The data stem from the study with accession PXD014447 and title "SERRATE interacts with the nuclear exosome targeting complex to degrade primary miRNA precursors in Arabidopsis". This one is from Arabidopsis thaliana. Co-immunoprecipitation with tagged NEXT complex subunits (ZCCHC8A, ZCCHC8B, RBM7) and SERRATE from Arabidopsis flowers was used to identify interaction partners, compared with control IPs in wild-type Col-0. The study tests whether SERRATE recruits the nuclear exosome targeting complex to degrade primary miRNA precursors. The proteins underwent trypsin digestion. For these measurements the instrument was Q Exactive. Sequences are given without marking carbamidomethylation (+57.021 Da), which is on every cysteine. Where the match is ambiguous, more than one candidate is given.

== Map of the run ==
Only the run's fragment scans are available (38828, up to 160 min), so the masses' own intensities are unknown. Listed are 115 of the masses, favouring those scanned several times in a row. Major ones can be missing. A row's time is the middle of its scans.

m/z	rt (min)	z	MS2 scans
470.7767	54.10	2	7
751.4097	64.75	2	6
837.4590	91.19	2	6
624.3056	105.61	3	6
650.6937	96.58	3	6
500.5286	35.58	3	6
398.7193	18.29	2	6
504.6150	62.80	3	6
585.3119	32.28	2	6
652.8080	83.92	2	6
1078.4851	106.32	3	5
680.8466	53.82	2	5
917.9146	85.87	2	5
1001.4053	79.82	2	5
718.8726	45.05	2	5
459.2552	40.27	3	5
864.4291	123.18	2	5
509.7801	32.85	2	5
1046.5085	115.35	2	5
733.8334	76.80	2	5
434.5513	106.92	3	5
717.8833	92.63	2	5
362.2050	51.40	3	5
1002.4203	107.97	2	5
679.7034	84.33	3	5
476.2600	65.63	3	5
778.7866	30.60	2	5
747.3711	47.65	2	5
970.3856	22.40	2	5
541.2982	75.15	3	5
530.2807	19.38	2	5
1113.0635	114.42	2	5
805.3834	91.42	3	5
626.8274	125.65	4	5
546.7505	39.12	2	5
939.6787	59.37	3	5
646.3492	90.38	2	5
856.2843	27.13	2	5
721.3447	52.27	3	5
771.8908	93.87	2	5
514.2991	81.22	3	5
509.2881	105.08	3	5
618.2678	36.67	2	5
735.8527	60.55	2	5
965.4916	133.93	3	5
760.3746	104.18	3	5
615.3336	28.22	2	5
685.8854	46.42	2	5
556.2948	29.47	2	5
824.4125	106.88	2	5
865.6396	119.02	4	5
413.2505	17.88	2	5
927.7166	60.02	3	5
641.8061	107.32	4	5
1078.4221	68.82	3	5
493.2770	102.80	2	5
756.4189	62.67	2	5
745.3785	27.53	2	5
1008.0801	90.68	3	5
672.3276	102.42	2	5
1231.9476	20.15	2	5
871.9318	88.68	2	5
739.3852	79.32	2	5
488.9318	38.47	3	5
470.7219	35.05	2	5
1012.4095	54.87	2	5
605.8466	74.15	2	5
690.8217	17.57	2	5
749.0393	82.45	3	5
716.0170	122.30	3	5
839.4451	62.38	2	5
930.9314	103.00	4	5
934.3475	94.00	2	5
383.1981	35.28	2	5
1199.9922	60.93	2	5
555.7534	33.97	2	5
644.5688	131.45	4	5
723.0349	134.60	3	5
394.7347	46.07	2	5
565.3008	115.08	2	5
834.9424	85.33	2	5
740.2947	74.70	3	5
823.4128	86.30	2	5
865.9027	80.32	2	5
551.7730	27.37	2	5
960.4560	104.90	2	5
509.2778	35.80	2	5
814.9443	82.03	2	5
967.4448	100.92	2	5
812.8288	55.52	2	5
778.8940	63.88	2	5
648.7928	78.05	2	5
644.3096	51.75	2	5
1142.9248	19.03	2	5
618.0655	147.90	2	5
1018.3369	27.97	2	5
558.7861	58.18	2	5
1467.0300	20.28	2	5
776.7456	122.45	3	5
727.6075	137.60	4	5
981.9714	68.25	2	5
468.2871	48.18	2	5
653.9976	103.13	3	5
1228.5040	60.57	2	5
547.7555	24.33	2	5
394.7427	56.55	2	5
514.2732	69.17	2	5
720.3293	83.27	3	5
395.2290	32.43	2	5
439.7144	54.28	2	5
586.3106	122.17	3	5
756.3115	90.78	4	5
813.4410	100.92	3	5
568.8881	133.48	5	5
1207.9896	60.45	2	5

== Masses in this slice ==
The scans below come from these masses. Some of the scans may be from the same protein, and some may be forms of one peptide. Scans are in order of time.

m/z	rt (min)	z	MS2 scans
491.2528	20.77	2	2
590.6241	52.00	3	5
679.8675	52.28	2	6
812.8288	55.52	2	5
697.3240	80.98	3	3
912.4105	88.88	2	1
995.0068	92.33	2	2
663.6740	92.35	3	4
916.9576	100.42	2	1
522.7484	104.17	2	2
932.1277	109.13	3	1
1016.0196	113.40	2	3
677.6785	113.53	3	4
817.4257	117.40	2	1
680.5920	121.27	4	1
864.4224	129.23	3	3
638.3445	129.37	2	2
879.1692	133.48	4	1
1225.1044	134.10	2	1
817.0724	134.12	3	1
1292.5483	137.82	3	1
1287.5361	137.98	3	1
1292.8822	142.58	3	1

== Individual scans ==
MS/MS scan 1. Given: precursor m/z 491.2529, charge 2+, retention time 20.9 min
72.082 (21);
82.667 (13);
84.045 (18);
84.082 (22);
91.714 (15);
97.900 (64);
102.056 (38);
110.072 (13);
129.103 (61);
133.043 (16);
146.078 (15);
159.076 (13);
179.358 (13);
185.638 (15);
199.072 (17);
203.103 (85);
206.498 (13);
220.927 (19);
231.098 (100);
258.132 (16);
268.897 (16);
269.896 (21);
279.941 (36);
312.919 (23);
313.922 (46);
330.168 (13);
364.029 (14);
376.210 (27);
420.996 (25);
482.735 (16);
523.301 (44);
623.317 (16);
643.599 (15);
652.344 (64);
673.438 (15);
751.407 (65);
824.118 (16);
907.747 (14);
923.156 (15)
Explained peaks:
523.301  y4
652.344  y5 +E
751.407  y6 +V
376.210  y6++
231.098  b2 +TE
330.168  b3 +V
129.103  y1-H2O
203.103  a2
72.082  imm. V
84.045  imm. E-H2O
84.082  imm. K-NH3
102.056  imm. E
Putative peptide: TEVEYGRK (highly likely)
Protein: Uncharacterized protein (AXX17_At3g31880, A0A178VBF3)

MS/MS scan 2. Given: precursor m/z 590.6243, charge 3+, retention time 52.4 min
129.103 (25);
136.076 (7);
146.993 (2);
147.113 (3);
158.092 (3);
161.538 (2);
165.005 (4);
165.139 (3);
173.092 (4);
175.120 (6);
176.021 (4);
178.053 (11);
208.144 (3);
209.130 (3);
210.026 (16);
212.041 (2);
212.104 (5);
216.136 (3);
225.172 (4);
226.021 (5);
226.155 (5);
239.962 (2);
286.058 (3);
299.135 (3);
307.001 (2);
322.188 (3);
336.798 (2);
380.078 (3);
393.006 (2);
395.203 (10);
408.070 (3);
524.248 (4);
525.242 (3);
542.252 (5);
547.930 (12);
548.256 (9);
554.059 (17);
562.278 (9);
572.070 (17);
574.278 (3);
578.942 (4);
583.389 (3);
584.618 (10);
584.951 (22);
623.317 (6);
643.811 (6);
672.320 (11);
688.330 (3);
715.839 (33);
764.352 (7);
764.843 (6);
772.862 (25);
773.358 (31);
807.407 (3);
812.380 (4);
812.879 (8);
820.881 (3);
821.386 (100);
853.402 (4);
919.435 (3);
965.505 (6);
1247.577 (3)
Explained peaks:
175.120  y1 +R
395.203  y3 +YG
524.248  y4 +E
623.317  y5 +V
853.402  y7 +TE
562.278  y10++ +GGR
643.811  y11++ +Y
672.320  y12++ +G
715.839  y13++ +S
772.862  y14++ +N
821.386  y15++ +P
547.930  y15+++
226.155  b2 +KP
574.278  b11++
688.330  b13++ +VE
158.092  y1-NH3
764.352  y14-NH3++
812.380  y15-H2O++
812.879  y15-NH3++
208.144  b2-H2O
209.130  b2-NH3
322.188  b3-H2O
584.618  parent-H2O+++
584.951  parent-NH3+++
212.104  int(PN)
299.135  int(PNS)
136.076  imm. Y
773.358  y14++ isotope
Putative peptide: KPNSGYGGRTEVEYGR (almost certain)
Protein: Uncharacterized protein (AXX17_At3g31880, A0A178VBF3)

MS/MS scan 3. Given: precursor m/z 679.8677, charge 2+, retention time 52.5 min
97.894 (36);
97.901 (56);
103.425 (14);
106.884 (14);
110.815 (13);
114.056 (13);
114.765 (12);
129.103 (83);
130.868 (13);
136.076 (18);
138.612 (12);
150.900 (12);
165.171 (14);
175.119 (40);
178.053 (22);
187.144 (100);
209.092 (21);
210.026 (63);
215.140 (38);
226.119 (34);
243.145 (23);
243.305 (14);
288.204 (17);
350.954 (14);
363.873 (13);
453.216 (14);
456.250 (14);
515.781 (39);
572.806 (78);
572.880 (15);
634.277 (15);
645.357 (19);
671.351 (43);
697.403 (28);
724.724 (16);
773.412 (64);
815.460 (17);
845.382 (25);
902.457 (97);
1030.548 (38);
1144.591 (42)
Explained peaks:
175.119  y1 +R
288.204  y2 +L
645.357  y5 +EEV
773.412  y6 +Q
902.457  y7 +E
1030.548  y8 +K
515.781  y8++
1144.591  y9 +N
572.806  y9++
215.140  b2 +TL
187.144  a2
671.351  parent-NH3++
243.145  int(NK)
Putative peptide: TLNKEQEEVLR (almost certain)
Protein: hypothetical protein (At1g27090, A0A178W3A8)

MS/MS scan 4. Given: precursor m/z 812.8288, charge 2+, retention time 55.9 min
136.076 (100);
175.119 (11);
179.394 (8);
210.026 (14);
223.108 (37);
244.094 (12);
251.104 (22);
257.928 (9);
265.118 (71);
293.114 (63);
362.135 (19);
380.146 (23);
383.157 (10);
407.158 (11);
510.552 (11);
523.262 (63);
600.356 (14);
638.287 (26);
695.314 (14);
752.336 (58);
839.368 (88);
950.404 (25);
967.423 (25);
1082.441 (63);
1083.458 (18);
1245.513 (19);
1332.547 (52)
Explained peaks:
175.119  y1 +R
523.262  y4 +GYQ
638.287  y5 +N(deam)
695.314  y6 +G
752.336  y7 +G
839.368  y8 +S
967.423  y9 +Q
1082.441  y10 +D
1245.513  y11 +Y
1332.547  y12 +S
293.114  b2 +YE
380.146  b3 +S
950.404  y9-NH3
362.135  b3-H2O
265.118  a2
223.108  int(SY-CO)
244.094  int(DQ)
251.104  int(SY)
407.158  int(YDQ)
136.076  imm. Y
Putative peptide: YESYDQSGGN(deam)GYQR (almost certain)
Protein: hypothetical protein (At1g27090, A0A178W3A8)

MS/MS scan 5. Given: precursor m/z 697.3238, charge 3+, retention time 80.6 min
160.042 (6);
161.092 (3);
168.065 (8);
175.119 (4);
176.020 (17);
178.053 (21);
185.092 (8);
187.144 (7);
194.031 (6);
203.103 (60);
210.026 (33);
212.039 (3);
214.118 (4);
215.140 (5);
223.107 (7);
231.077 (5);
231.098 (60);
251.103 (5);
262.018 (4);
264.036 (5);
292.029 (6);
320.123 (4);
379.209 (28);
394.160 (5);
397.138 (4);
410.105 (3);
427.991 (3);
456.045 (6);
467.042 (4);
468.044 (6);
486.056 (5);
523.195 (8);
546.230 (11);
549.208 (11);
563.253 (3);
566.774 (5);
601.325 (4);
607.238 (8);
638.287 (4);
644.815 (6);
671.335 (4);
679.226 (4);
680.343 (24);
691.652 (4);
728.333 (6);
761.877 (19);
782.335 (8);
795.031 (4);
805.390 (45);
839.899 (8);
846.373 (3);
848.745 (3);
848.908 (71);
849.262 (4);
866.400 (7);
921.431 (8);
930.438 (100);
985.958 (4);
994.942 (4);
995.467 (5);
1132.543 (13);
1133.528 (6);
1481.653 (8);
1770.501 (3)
Explained peaks:
175.119  y1 +R
379.209  y3 +FG
638.287  y6 +GSD
782.335  y8 +GS
1132.543  y12
566.774  y12++
644.815  y13++ +R
680.343  y14++ +A
761.877  y15++ +Y
805.390  y16++ +S
848.908  y17++ +S
930.438  y18++ +Y
231.098  b2 +TE
394.160  b3 +Y
563.253  y5-H2O
671.335  y14-H2O++
839.899  y17-H2O++
921.431  y18-H2O++
985.958  y19-H2O++
203.103  a2
691.652  parent-NH3+++
223.107  int(YS-CO)
251.103  int(YS)
320.123  int(DFG)
Putative peptide: TEYSSYARPGPVGSGSDFGR (almost certain)
Protein: Uncharacterized protein (AXX17_At3g31880, A0A178VBF3)

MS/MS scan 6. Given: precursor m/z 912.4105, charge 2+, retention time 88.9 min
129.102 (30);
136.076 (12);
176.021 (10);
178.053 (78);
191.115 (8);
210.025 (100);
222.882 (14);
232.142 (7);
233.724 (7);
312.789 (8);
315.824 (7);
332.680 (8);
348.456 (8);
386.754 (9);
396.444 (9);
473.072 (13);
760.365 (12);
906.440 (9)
Explained peaks: no ion series assigned
Putative peptide: unknown

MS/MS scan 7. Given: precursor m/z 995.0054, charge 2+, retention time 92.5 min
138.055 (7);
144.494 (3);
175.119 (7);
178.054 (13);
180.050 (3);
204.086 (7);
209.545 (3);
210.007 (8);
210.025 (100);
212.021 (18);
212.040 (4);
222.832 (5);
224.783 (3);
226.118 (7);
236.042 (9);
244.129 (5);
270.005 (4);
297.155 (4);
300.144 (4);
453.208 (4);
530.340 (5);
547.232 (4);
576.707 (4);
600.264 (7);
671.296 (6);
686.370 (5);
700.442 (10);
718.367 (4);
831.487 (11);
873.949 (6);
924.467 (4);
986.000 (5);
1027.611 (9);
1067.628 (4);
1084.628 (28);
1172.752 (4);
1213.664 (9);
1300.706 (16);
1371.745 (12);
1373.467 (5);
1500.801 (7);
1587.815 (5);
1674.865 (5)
Explained peaks:
175.119  y1 +R
530.340  y4 +INK
700.442  y6 +GL
831.487  y7 +M
1027.611  y9 +PV
1084.628  y10 +G
1213.664  y11 +E
1300.706  y12 +S
1371.745  y13 +A
686.370  y13++
1500.801  y14 +E
1587.815  y15 +S
1674.865  y16 +S
244.129  b3 +AAT
226.118  b3-H2O
297.155  b4-H2O
600.264  b7-H2O
671.296  b8-H2O
986.000  parent-H2O++
Putative peptide: AATASSEASEGPVMGLINKR (almost certain)
Protein: hypothetical protein (At1g27090, A0A178W3A8)

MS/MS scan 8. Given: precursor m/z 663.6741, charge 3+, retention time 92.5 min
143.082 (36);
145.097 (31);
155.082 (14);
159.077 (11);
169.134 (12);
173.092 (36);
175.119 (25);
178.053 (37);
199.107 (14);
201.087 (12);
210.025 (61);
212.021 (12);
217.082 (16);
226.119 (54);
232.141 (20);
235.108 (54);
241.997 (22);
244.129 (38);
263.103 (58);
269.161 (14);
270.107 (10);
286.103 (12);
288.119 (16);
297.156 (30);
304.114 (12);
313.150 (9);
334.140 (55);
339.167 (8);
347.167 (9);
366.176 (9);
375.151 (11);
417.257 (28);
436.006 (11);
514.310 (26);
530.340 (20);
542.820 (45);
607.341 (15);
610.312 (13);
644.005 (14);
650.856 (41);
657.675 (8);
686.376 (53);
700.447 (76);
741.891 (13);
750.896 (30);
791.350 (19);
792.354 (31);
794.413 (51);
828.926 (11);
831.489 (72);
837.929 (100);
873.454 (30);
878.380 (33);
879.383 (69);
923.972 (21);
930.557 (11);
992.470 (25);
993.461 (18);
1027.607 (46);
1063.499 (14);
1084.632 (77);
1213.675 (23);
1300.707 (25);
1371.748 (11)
The same neutral mass as scan 7, at another charge and at about the same time. Shared peaks include that scan's y6, y7, y9, y10, y11, y12, y13 and y13++.
Explained peaks:
175.119  y1 +R
417.257  y3 +NK
530.340  y4 +I
700.447  y6 +GL
831.489  y7 +M
930.557  y8 +V
1027.607  y9 +P
514.310  y9++
1084.632  y10 +G
542.820  y10++
1213.675  y11 +E
607.341  y11++
1300.707  y12 +S
650.856  y12++
1371.748  y13 +A
686.376  y13++
750.896  y14++ +E
794.413  y15++ +S
837.929  y16++ +S
873.454  y17++ +A
923.972  y18++ +T
143.082  b2 +AA
244.129  b3 +T
741.891  y14-H2O++
828.926  y16-H2O++
226.119  b3-H2O
297.156  b4-H2O
657.675  parent-H2O+++
145.097  int(AT-CO)
155.082  int(GP)
159.077  int(AS)
173.092  int(AT)
201.087  int(EA)
217.082  int(SE)
270.107  int(SEA-H2O)
286.103  int(SSE-H2O)
288.119  int(SEA)
304.114  int(SSE)
375.151  int(ASSE)
Putative peptide: AATASSEASEGPVMGLINKR (almost certain)
Protein: hypothetical protein (At1g27090, A0A178W3A8)

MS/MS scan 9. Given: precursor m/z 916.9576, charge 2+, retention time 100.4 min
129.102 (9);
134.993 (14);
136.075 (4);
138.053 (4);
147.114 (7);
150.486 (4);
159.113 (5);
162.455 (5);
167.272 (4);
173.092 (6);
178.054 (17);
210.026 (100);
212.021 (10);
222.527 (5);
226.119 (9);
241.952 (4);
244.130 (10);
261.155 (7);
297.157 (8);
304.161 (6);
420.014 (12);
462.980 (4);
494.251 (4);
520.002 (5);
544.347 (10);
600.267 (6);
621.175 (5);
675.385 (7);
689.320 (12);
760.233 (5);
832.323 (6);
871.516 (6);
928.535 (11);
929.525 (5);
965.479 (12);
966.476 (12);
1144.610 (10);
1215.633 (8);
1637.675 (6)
Compared with scan 7, this peptide measures about 156.10 Da lighter. Recurring here: scan 7's b3. Shifted by that mass: scan 7's y6 to 544.347 (y5 here), y7 to 675.385 (y6 here), y9 to 871.516 (y8 here), y10 to 928.535 (y9 here), y12 to 1144.610 (y11 here).
Explained peaks:
147.114  y1 +K
261.155  y2 +N
544.347  y5 +GLI
675.385  y6 +M
871.516  y8 +PV
928.535  y9 +G
1144.610  y11 +SE
1215.633  y12 +A
244.130  b3 +AAT
689.320  b8
129.102  y1-H2O
226.119  b3-H2O
297.157  b4-H2O
600.267  b7-H2O
Putative peptide: AATASSEASEGPVMGLINK (almost certain)
Protein: hypothetical protein (At1g27090, A0A178W3A8)

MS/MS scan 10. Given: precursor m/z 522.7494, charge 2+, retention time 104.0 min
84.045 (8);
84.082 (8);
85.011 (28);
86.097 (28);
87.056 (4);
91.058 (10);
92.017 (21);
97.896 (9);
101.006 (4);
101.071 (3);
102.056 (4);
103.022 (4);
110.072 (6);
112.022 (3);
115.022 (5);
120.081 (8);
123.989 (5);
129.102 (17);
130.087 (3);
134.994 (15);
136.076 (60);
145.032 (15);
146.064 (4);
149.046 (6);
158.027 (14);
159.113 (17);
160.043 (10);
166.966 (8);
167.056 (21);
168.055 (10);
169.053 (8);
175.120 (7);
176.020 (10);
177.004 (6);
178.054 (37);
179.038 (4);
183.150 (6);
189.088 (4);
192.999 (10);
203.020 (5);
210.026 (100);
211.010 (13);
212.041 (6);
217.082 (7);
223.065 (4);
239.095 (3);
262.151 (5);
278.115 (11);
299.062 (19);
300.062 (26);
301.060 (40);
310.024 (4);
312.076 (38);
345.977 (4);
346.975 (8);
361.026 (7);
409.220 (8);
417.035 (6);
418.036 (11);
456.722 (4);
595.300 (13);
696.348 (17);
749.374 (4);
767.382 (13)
Explained peaks:
175.120  y1 +R
262.151  y2 +S
409.220  y3 +F
595.300  y4 +W
696.348  y5 +T
767.382  y6 +A
278.115  b3 +GGY
749.374  y6-H2O
456.722  y7-H2O++
87.056  a2
120.081  imm. F
136.076  imm. Y
Putative peptide: GGYATWFSR (almost certain)
Protein: Endoglucanase 6 (At1g64390, Q42059) (or a close relative)

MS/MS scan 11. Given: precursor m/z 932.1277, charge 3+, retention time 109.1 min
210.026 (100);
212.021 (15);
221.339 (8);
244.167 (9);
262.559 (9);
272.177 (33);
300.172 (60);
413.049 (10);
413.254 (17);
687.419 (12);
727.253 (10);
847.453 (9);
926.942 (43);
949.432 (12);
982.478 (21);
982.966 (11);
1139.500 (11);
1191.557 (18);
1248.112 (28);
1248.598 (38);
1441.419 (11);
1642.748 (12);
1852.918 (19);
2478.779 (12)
Explained peaks:
687.419  y6
1852.918  y16
926.942  y16++
1191.557  y21++
1248.112  y22++ +L
300.172  b2 +LW
413.254  b3 +L
1642.748  b14
982.478  y17-NH3++
272.177  a2
Putative peptide: LWLANSEQPIESNCNTSYAALREK (about even)
Protein: hypothetical protein (At1g27090, A0A178W3A8), if the peptide is right

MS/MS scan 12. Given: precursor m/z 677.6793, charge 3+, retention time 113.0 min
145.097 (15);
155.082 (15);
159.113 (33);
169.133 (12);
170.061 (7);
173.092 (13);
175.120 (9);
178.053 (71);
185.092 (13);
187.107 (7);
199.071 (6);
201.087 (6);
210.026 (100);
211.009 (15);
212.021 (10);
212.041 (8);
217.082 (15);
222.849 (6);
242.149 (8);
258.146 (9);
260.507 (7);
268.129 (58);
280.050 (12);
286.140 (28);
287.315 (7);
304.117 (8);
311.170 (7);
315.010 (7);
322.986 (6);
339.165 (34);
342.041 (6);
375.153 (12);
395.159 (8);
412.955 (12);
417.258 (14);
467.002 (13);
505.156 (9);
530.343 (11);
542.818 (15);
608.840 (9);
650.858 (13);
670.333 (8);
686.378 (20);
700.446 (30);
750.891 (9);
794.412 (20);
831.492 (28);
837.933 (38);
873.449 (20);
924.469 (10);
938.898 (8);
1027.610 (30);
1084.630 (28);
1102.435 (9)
Compared with scan 8, this peptide measures about 42.02 Da heavier. The peaks in common include scan 8's y10, y10++, y12++, y13++, y14++, y15++, y16++ and y17++. Moved by the same mass: scan 8's b2 to 185.092, b3 to 286.140.
Explained peaks:
175.120  y1 +R
417.258  y3 +NK
530.343  y4 +I
700.446  y6 +GL
831.492  y7 +M
1027.610  y9 +PV
1084.630  y10 +G
542.818  y10++
650.858  y12++ +SE
686.378  y13++ +A
750.891  y14++ +E
794.412  y15++ +S
837.933  y16++ +S
873.449  y17++ +A
185.092  b2 +(ac)-AA
286.140  b3 +T
268.129  b3-H2O
339.165  b4-H2O
258.146  a3
145.097  int(AT-CO)
155.082  int(GP)
173.092  int(AT)
199.071  int(SE-H2O)
201.087  int(EA)
217.082  int(SE)
304.117  int(SSE)
375.153  int(ASSE)
Putative peptide: (ac)-AATASSEASEGPVMGLINKR (almost certain)
Protein: hypothetical protein (At1g27090, A0A178W3A8)

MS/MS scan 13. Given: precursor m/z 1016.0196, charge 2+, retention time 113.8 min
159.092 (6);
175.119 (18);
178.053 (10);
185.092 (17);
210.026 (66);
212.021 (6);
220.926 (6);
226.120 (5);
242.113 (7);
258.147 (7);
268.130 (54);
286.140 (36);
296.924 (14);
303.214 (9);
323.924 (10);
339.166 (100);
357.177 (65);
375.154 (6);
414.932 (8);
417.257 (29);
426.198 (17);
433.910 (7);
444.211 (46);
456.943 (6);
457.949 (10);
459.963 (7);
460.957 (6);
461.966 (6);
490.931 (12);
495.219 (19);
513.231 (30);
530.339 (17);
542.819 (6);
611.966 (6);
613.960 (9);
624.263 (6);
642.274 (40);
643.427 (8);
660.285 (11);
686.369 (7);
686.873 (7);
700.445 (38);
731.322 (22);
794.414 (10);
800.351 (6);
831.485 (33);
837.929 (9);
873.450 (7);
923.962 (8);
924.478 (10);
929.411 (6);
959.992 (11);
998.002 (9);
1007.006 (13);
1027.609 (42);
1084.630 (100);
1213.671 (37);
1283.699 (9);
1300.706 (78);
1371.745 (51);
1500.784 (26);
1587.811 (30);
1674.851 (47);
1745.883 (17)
Same neutral mass as scan 12, in a different charge state. Recurring here: that scan's y7, y9, y10, y10++, y13++, y15++, y16++ and y17++.
Explained peaks:
175.119  y1 +R
303.214  y2 +K
417.257  y3 +N
530.339  y4 +I
643.427  y5 +L
700.445  y6 +G
831.485  y7 +M
1027.609  y9 +PV
1084.630  y10 +G
542.819  y10++
1213.671  y11 +E
1300.706  y12 +S
1371.745  y13 +A
686.369  y13++
1500.784  y14 +E
1587.811  y15 +S
794.414  y15++
1674.851  y16 +S
837.929  y16++
1745.883  y17 +A
873.450  y17++
185.092  b2 +(ac)-AA
286.140  b3 +T
357.177  b4 +A
444.211  b5 +S
660.285  b7 +SE
731.322  b8 +A
268.130  b3-H2O
339.166  b4-H2O
426.198  b5-H2O
513.231  b6-H2O
642.274  b7-H2O
800.351  b9-H2O
258.147  a3
1007.006  parent-H2O++
375.154  int(ASSE)
686.873  y13++ isotope
Putative peptide: (ac)-AATASSEASEGPVMGLINKR (highly likely)
Protein: hypothetical protein (At1g27090, A0A178W3A8)

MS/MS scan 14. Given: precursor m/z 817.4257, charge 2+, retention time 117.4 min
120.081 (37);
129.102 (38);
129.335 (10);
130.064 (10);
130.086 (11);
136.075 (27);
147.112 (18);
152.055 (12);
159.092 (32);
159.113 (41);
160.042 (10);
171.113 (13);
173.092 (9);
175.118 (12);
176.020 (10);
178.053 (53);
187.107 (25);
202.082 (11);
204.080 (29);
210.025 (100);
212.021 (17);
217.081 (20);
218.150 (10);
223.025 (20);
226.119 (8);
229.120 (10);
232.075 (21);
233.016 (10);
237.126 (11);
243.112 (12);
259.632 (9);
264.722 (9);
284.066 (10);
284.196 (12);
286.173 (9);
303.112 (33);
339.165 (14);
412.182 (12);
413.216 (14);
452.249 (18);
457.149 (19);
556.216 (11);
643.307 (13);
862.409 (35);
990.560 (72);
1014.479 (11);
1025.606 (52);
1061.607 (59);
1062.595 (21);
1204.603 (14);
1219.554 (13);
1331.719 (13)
Explained peaks:
147.112  y1 +K
218.150  y2 +A
452.249  y4 +SF
990.560  y9
1061.607  y10 +A
1331.719  y13 +GNV
232.075  b2 +CA
303.112  b3 +A
129.102  y1-H2O
130.086  y1-NH3
457.149  b5-NH3
556.216  b6-NH3
204.080  a2
120.081  imm. F
Putative peptide: CAAGNVAPSQLLSFAK (highly likely)
Protein: Endoglucanase 6 (At1g64390, Q42059)

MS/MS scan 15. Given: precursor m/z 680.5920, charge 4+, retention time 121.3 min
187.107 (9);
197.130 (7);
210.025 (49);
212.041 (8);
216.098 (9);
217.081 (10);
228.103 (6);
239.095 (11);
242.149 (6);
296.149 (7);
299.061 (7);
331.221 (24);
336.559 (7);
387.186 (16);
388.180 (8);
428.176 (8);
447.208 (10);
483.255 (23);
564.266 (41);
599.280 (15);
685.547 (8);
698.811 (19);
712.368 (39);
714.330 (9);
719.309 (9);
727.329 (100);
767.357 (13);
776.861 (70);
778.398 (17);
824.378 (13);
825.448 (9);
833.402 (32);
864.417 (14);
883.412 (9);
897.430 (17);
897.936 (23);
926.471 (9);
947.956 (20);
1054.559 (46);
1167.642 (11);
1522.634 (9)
Explained peaks:
331.221  y2 +RR
778.398  y6
564.266  y9++ +AYD
698.811  y12++ +GPD
727.329  y13++ +G
776.861  y14++ +V
833.402  y15++ +I
897.430  y17++ +GA
947.956  y18++ +T
864.417  y25+++
388.180  b4
599.280  b6 +PN
712.368  b7 +L
825.448  b8 +L
1054.559  b11 +TGA
1167.642  b12 +I
483.255  b10-H2O++
242.149  int(GAI)
897.936  y17++ isotope
Putative peptide: KGSDPNLLTGAIVGGPDAYDNFADRR (almost certain)
Protein: Endoglucanase 6 (At1g64390, Q42059)

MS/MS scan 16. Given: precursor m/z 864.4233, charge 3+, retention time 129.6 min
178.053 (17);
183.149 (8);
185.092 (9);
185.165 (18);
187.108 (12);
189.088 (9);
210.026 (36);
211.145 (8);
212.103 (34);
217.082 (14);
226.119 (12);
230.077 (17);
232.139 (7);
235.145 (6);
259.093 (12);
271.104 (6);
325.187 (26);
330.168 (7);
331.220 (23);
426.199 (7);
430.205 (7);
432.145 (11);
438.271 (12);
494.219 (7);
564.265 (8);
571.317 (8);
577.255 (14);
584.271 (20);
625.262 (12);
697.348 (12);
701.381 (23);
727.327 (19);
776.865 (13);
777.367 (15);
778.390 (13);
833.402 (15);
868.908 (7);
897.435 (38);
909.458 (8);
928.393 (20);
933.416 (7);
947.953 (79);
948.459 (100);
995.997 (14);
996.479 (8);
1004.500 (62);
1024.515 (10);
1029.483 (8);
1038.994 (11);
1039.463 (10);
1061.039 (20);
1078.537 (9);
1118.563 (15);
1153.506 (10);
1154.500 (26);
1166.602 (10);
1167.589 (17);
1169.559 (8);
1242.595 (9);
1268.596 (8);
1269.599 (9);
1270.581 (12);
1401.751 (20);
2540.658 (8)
Compared with scan 15, the neutral mass is about 128.09 Da lighter. The peaks in common include that scan's y2, y6, y9++, y13++, y14++, y15++, y17++ and y18++. Shifted by that mass: scan 15's b7 to 584.271 (b6 here), b8 to 697.348 (b7 here).
Explained peaks:
331.220  y2 +RR
778.390  y6
564.265  y9++ +AYD
727.327  y13++
776.865  y14++ +V
833.402  y15++ +I
868.908  y16++ +A
897.435  y17++ +G
947.953  y18++ +T
1004.500  y19++ +L
1061.039  y20++ +L
1166.602  y22++ +PN
584.271  b6
697.348  b7 +L
1039.463  y8-NH3
995.997  y19-NH3++
212.103  int(GGP)
325.187  int(PNL)
438.271  int(PNLL)
777.367  y14++ isotope
948.459  y18++ isotope
Putative peptide: GSDPNLLTGAIVGGPDAYDNFADRR (almost certain)
Protein: Endoglucanase 6 (At1g64390, Q42059)

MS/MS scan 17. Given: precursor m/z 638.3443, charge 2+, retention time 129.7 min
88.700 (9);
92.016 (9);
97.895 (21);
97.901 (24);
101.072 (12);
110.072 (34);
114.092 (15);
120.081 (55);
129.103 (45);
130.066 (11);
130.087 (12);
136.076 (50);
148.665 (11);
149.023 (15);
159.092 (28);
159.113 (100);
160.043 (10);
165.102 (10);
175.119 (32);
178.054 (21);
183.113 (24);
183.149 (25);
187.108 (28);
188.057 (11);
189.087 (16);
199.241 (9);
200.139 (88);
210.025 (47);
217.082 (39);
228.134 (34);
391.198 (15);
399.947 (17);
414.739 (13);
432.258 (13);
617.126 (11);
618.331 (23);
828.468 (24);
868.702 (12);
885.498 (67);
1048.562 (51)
Explained peaks:
175.119  y1 +R
432.258  y4 +GLS
618.331  y5 +W
828.468  y7 +PI
414.739  y7++
885.498  y8 +G
1048.562  y9 +Y
228.134  b2 +NL
391.198  b3 +Y
200.139  a2
136.076  imm. Y
159.092  imm. W
Putative peptide: NLYGPIWGLSR (almost certain)
Protein: Endoglucanase 6 (At1g64390, Q42059)

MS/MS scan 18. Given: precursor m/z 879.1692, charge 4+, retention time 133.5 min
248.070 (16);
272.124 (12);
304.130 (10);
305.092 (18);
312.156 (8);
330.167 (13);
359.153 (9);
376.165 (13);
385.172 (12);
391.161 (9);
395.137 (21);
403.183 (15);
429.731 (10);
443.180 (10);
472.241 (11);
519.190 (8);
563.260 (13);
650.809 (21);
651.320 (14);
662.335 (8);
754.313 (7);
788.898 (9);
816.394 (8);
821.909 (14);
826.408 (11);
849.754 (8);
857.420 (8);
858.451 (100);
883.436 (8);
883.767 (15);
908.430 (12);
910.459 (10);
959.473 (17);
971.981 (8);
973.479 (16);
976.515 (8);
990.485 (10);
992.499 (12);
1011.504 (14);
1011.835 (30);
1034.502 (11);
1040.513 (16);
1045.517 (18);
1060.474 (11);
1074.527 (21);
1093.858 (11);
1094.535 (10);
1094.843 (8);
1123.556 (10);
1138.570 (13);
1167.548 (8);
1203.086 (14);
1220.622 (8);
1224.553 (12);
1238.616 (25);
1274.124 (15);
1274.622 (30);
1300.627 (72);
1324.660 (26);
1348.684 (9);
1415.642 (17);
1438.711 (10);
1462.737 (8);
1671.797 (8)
Explained peaks:
563.260  y4
662.335  y5 +V
858.451  y7 +PV
429.731  y7++
973.479  y8 +D
1074.527  y9 +T
1300.627  y11 +PE
650.809  y11++
1415.642  y12 +D
821.909  y14++ +VK
971.981  y17++ +KGD
1045.517  y18++ +F
1138.570  y20++ +SV
1203.086  y21++ +E
1238.616  y22++ +A
1274.124  y23++ +A
849.754  y23+++
1324.660  y24++ +T
883.436  y24+++
1438.711  y26++ +DL
959.473  y26+++
992.499  y27+++ +V
1011.504  y28+++ +G
1040.513  y29+++ +S
1093.858  y30+++ +C
395.137  b3 +SFC
248.070  int(CS)
272.124  int(GVD)
305.092  int(CSG)
312.156  int(DPV)
330.167  int(DLT)
443.180  int(DPET)
883.767  y24+++ isotope
1011.835  y28+++ isotope
1274.622  y23++ isotope
Putative peptide: SFCSGVDLTAAESVFKGDVKDPETDPVVQMER (almost certain)
Protein: Probable enoyl-CoA hydratase 1, peroxisomal (ECHIA, Q6NL24)

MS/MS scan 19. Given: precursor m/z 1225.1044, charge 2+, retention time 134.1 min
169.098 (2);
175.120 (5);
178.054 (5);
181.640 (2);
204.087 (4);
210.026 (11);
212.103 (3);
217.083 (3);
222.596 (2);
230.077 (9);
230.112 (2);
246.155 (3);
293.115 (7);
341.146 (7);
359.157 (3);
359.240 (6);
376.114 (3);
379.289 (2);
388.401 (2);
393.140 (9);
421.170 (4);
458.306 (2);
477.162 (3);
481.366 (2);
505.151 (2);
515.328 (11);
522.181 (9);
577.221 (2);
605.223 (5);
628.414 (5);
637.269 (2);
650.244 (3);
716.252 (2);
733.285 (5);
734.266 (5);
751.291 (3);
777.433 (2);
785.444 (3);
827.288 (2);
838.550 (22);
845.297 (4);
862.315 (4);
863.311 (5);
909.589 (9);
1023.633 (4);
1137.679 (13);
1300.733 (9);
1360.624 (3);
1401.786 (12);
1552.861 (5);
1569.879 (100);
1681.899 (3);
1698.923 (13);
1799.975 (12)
Explained peaks:
175.120  y1 +R
246.155  y2 +A
359.240  y3 +L
458.306  y4 +V
515.328  y5 +G
628.414  y6 +L
838.550  y8 +PL
909.589  y9 +A
1023.633  y10 +N
1137.679  y11 +N
1300.733  y12 +Y
1401.786  y13 +T
1569.879  y15 +PA
785.444  y15++
1698.923  y16 +E
1799.975  y17 +T
230.077  b2 +DN
393.140  b3 +Y
522.181  b4 +E
650.244  b5 +Q
751.291  b6 +T
1552.861  y15-NH3
1681.899  y16-NH3
376.114  b3-NH3
505.151  b4-NH3
733.285  b6-H2O
734.266  b6-NH3
862.315  b7-H2O
863.311  b7-NH3
169.098  int(PA)
212.103  int(QT-H2O)
230.112  int(QT)
293.115  int(YE)
341.146  int(EQT-H2O)
359.157  int(EQT)
421.170  int(YEQ)
Putative peptide: DNYEQTEPATYNNAPLLGVLAR (almost certain)
Protein: Endoglucanase 6 (At1g64390, Q42059) (or a close relative)

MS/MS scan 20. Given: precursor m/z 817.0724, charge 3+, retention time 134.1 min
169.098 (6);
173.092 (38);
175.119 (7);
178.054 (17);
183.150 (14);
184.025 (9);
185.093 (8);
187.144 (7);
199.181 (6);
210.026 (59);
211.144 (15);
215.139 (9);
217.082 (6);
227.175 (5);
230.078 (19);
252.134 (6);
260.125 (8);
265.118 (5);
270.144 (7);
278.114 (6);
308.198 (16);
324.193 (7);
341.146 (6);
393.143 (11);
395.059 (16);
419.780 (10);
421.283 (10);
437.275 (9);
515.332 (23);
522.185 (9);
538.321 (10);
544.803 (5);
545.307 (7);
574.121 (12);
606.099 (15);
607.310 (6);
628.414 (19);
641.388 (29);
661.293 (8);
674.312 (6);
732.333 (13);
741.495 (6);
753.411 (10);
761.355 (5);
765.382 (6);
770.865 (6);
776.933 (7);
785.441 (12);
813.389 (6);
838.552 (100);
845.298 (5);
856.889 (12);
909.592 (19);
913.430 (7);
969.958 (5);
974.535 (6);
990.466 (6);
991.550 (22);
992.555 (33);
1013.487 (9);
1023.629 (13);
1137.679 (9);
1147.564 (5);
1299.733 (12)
The same neutral mass as scan 19, at another charge and at about the same time. Shared peaks include scan 19's y1, y5, y6, y8, y9, y10, y11 and y15++.
Explained peaks:
175.119  y1 +R
515.332  y5
628.414  y6 +L
741.495  y7 +L
838.552  y8 +P
419.780  y8++
909.592  y9 +A
1023.629  y10 +N
1137.679  y11 +N
785.441  y15++
230.078  b2 +DN
393.143  b3 +Y
522.185  b4 +E
776.933  y15-NH3++
252.134  int(PAT-H2O)
270.144  int(PAT)
661.293  int(PATYNN)
Putative peptide: DNYEQTEPATYNNAPLLGVLAR (almost certain)
Protein: Endoglucanase 6 (At1g64390, Q42059) (or a close relative)

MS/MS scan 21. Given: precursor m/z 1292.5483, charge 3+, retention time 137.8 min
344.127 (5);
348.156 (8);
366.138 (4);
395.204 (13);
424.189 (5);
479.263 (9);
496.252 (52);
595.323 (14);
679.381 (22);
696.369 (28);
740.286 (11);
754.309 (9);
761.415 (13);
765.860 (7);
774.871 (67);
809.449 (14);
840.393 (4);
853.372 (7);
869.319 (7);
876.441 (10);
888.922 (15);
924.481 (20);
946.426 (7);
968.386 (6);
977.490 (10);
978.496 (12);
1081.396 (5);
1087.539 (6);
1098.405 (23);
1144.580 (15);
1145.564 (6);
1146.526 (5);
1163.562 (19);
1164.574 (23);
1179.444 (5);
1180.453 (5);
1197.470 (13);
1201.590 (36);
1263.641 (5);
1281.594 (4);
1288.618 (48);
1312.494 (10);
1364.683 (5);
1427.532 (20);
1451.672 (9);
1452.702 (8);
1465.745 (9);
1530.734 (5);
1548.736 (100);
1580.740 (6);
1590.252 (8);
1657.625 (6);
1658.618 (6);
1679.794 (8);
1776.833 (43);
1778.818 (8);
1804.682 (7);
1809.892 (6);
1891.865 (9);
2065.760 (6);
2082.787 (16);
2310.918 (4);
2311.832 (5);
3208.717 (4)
Explained peaks:
395.204  y3 +YGR
496.252  y4 +T
595.323  y5 +V
696.369  y6 +T
809.449  y7 +I
924.481  y8 +D
1087.539  y9 +Y
1144.580  y10 +G
1201.590  y11 +G
1288.618  y12 +S
1451.672  y13 +Y
1548.736  y14 +P
774.871  y14++
1679.794  y15 +M
840.393  y15++
424.189  b3 +PYY
754.309  b6 +TND
869.319  b7 +D
1098.405  b9 +ND
1197.470  b10 +V
1312.494  b11 +D
1427.532  b12 +D
1804.682  b15 +FTE
2082.787  b17 +YD
1530.734  y14-H2O
765.860  y14-H2O++
1179.444  b10-H2O
1180.453  b10-NH3
1657.625  b14-H2O
1658.618  b14-NH3
2065.760  b17-NH3
348.156  int(PYS)
Putative peptide: PYYTNDDNDVDDFTEYDP(ox)MPYSGGYDITVTYGR as its M+1 isotope (about even); or PYYTNDDNDVDDFTEYDPM(ox)PYSGGYDITVTYGR as its M+1 isotope (less likely)
Protein: Uncharacterized protein (AXX17_At3g31880, A0A178VBF3)

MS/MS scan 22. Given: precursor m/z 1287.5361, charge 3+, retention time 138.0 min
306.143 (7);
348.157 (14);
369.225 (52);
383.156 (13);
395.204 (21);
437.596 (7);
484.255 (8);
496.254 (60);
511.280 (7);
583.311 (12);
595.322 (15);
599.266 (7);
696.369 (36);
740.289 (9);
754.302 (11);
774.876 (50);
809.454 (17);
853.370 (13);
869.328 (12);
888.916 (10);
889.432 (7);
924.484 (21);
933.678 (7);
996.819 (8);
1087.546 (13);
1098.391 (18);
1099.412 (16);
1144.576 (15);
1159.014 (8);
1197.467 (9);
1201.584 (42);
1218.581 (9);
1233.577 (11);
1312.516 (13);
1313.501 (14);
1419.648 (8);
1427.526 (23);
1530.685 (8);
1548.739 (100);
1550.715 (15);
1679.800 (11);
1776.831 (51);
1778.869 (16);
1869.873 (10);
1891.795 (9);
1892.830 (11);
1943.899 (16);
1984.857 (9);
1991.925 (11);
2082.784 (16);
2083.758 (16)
Explained peaks:
395.204  y3 +YGR
496.254  y4 +T
595.322  y5 +V
696.369  y6 +T
809.454  y7 +I
924.484  y8 +D
1087.546  y9 +Y
1144.576  y10 +G
1201.584  y11 +G
1548.739  y14 +PYS
774.876  y14++
1679.800  y15 +M
1776.831  y16 +P
888.916  y16++
754.302  b6
869.328  b7 +D
1098.391  b9 +ND
1197.467  b10 +V
1312.516  b11 +D
1427.526  b12 +D
2082.784  b17
348.157  int(PYS)
Putative peptide: PYYTNDDNDVDDFTEYDPMPYSGGYDITVTYGR as its M+2 isotope (almost certain)
Protein: Uncharacterized protein (AXX17_At3g31880, A0A178VBF3)

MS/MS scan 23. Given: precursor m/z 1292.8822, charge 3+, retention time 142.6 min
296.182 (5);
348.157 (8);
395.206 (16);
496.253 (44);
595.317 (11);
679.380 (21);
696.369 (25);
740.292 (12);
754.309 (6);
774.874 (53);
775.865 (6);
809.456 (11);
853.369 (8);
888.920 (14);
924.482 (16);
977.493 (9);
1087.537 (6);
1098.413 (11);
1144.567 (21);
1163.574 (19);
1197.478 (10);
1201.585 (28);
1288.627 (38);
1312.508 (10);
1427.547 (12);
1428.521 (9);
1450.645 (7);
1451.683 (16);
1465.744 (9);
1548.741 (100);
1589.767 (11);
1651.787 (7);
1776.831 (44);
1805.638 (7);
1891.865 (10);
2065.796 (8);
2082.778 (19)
Explained peaks:
395.206  y3 +YGR
496.253  y4 +T
595.317  y5 +V
696.369  y6 +T
809.456  y7 +I
924.482  y8 +D
1087.537  y9 +Y
1144.567  y10 +G
1201.585  y11 +G
1288.627  y12 +S
1451.683  y13 +Y
1548.741  y14 +P
774.874  y14++
754.309  b6
1098.413  b9 +DND
1197.478  b10 +V
1312.508  b11 +D
1427.547  b12 +D
2082.778  b17
348.157  int(PYS)
Putative peptide: PYYTNDDNDVDDFTEYDPM(ox)PYSGGYDITVTYGR as its M+2 isotope (more likely than not); or PYYTNDDNDVDDFTEYDP(ox)MPYSGGYDITVTYGR as its M+2 isotope (less likely); or P(ox)YYTNDDNDVDDFTEYDPMPYSGGYDITVTYGR as its M+2 isotope (less likely)
Protein: Uncharacterized protein (AXX17_At3g31880, A0A178VBF3)

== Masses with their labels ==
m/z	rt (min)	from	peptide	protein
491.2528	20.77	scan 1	TEVEYGRK	Uncharacterized protein (A0A178VBF3)
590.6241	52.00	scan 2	KPNSGYGGRTEVEYGR	Uncharacterized protein (A0A178VBF3)
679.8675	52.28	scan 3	TLNKEQEEVLR	hypothetical protein (A0A178W3A8)
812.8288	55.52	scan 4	YESYDQSGGN(deam)GYQR	hypothetical protein (A0A178W3A8)
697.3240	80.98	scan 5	TEYSSYARPGPVGSGSDFGR	Uncharacterized protein (A0A178VBF3)
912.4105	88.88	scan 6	unlabelled	-
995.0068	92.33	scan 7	AATASSEASEGPVMGLINKR	hypothetical protein (A0A178W3A8)
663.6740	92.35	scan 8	AATASSEASEGPVMGLINKR	hypothetical protein (A0A178W3A8)
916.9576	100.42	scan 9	AATASSEASEGPVMGLINK	hypothetical protein (A0A178W3A8)
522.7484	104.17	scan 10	GGYATWFSR	At1g64390 (or a close relative)
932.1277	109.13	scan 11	LWLANSEQPIESNCNTSYAALREK (uncertain)	hypothetical protein (A0A178W3A8), if the peptide is right
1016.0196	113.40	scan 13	(ac)-AATASSEASEGPVMGLINKR	hypothetical protein (A0A178W3A8)
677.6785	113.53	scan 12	(ac)-AATASSEASEGPVMGLINKR	hypothetical protein (A0A178W3A8)
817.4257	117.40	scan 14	CAAGNVAPSQLLSFAK	At1g64390
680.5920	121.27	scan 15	KGSDPNLLTGAIVGGPDAYDNFADRR	At1g64390
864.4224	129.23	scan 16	GSDPNLLTGAIVGGPDAYDNFADRR	At1g64390
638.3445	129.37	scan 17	NLYGPIWGLSR	At1g64390
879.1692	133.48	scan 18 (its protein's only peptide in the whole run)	SFCSGVDLTAAESVFKGDVKDPETDPVVQMER	ECHIA (rests on one peptide)
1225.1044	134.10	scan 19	DNYEQTEPATYNNAPLLGVLAR	At1g64390 (or a close relative)
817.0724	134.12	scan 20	DNYEQTEPATYNNAPLLGVLAR	At1g64390 (or a close relative)
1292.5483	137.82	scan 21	PYYTNDDNDVDDFTEYDP(ox)MPYSGGYDITVTYGR as its M+1 isotope (site uncertain)	Uncharacterized protein (A0A178VBF3)
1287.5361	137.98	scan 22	PYYTNDDNDVDDFTEYDPMPYSGGYDITVTYGR as its M+2 isotope	Uncharacterized protein (A0A178VBF3)
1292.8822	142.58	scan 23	PYYTNDDNDVDDFTEYDPM(ox)PYSGGYDITVTYGR as its M+2 isotope (site uncertain)	Uncharacterized protein (A0A178VBF3)

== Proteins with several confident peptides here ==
- Scans 1, 2, 5, 21, 22 and 23: 4 peptides of Uncharacterized protein (AXX17_At3g31880, A0A178VBF3). These scans cover residues 2-34 and 77-113 of its 312 residues.
- Scans 3, 4, 7, 8, 9, 12 and 13: 4 peptides of hypothetical protein (At1g27090, A0A178W3A8). These scans cover residues 2-21, 44-54 and 373-386 of its 420 residues. Scan 11 may belong here too.
- Scans 10, 14, 15, 16, 17, 19 and 20: 6 peptides of Endoglucanase 6 (At1g64390, Q42059). These scans cover residues 367-382, 431-487 and 569-579 of its 620 residues. 2 of the peptides could also come from a close relative.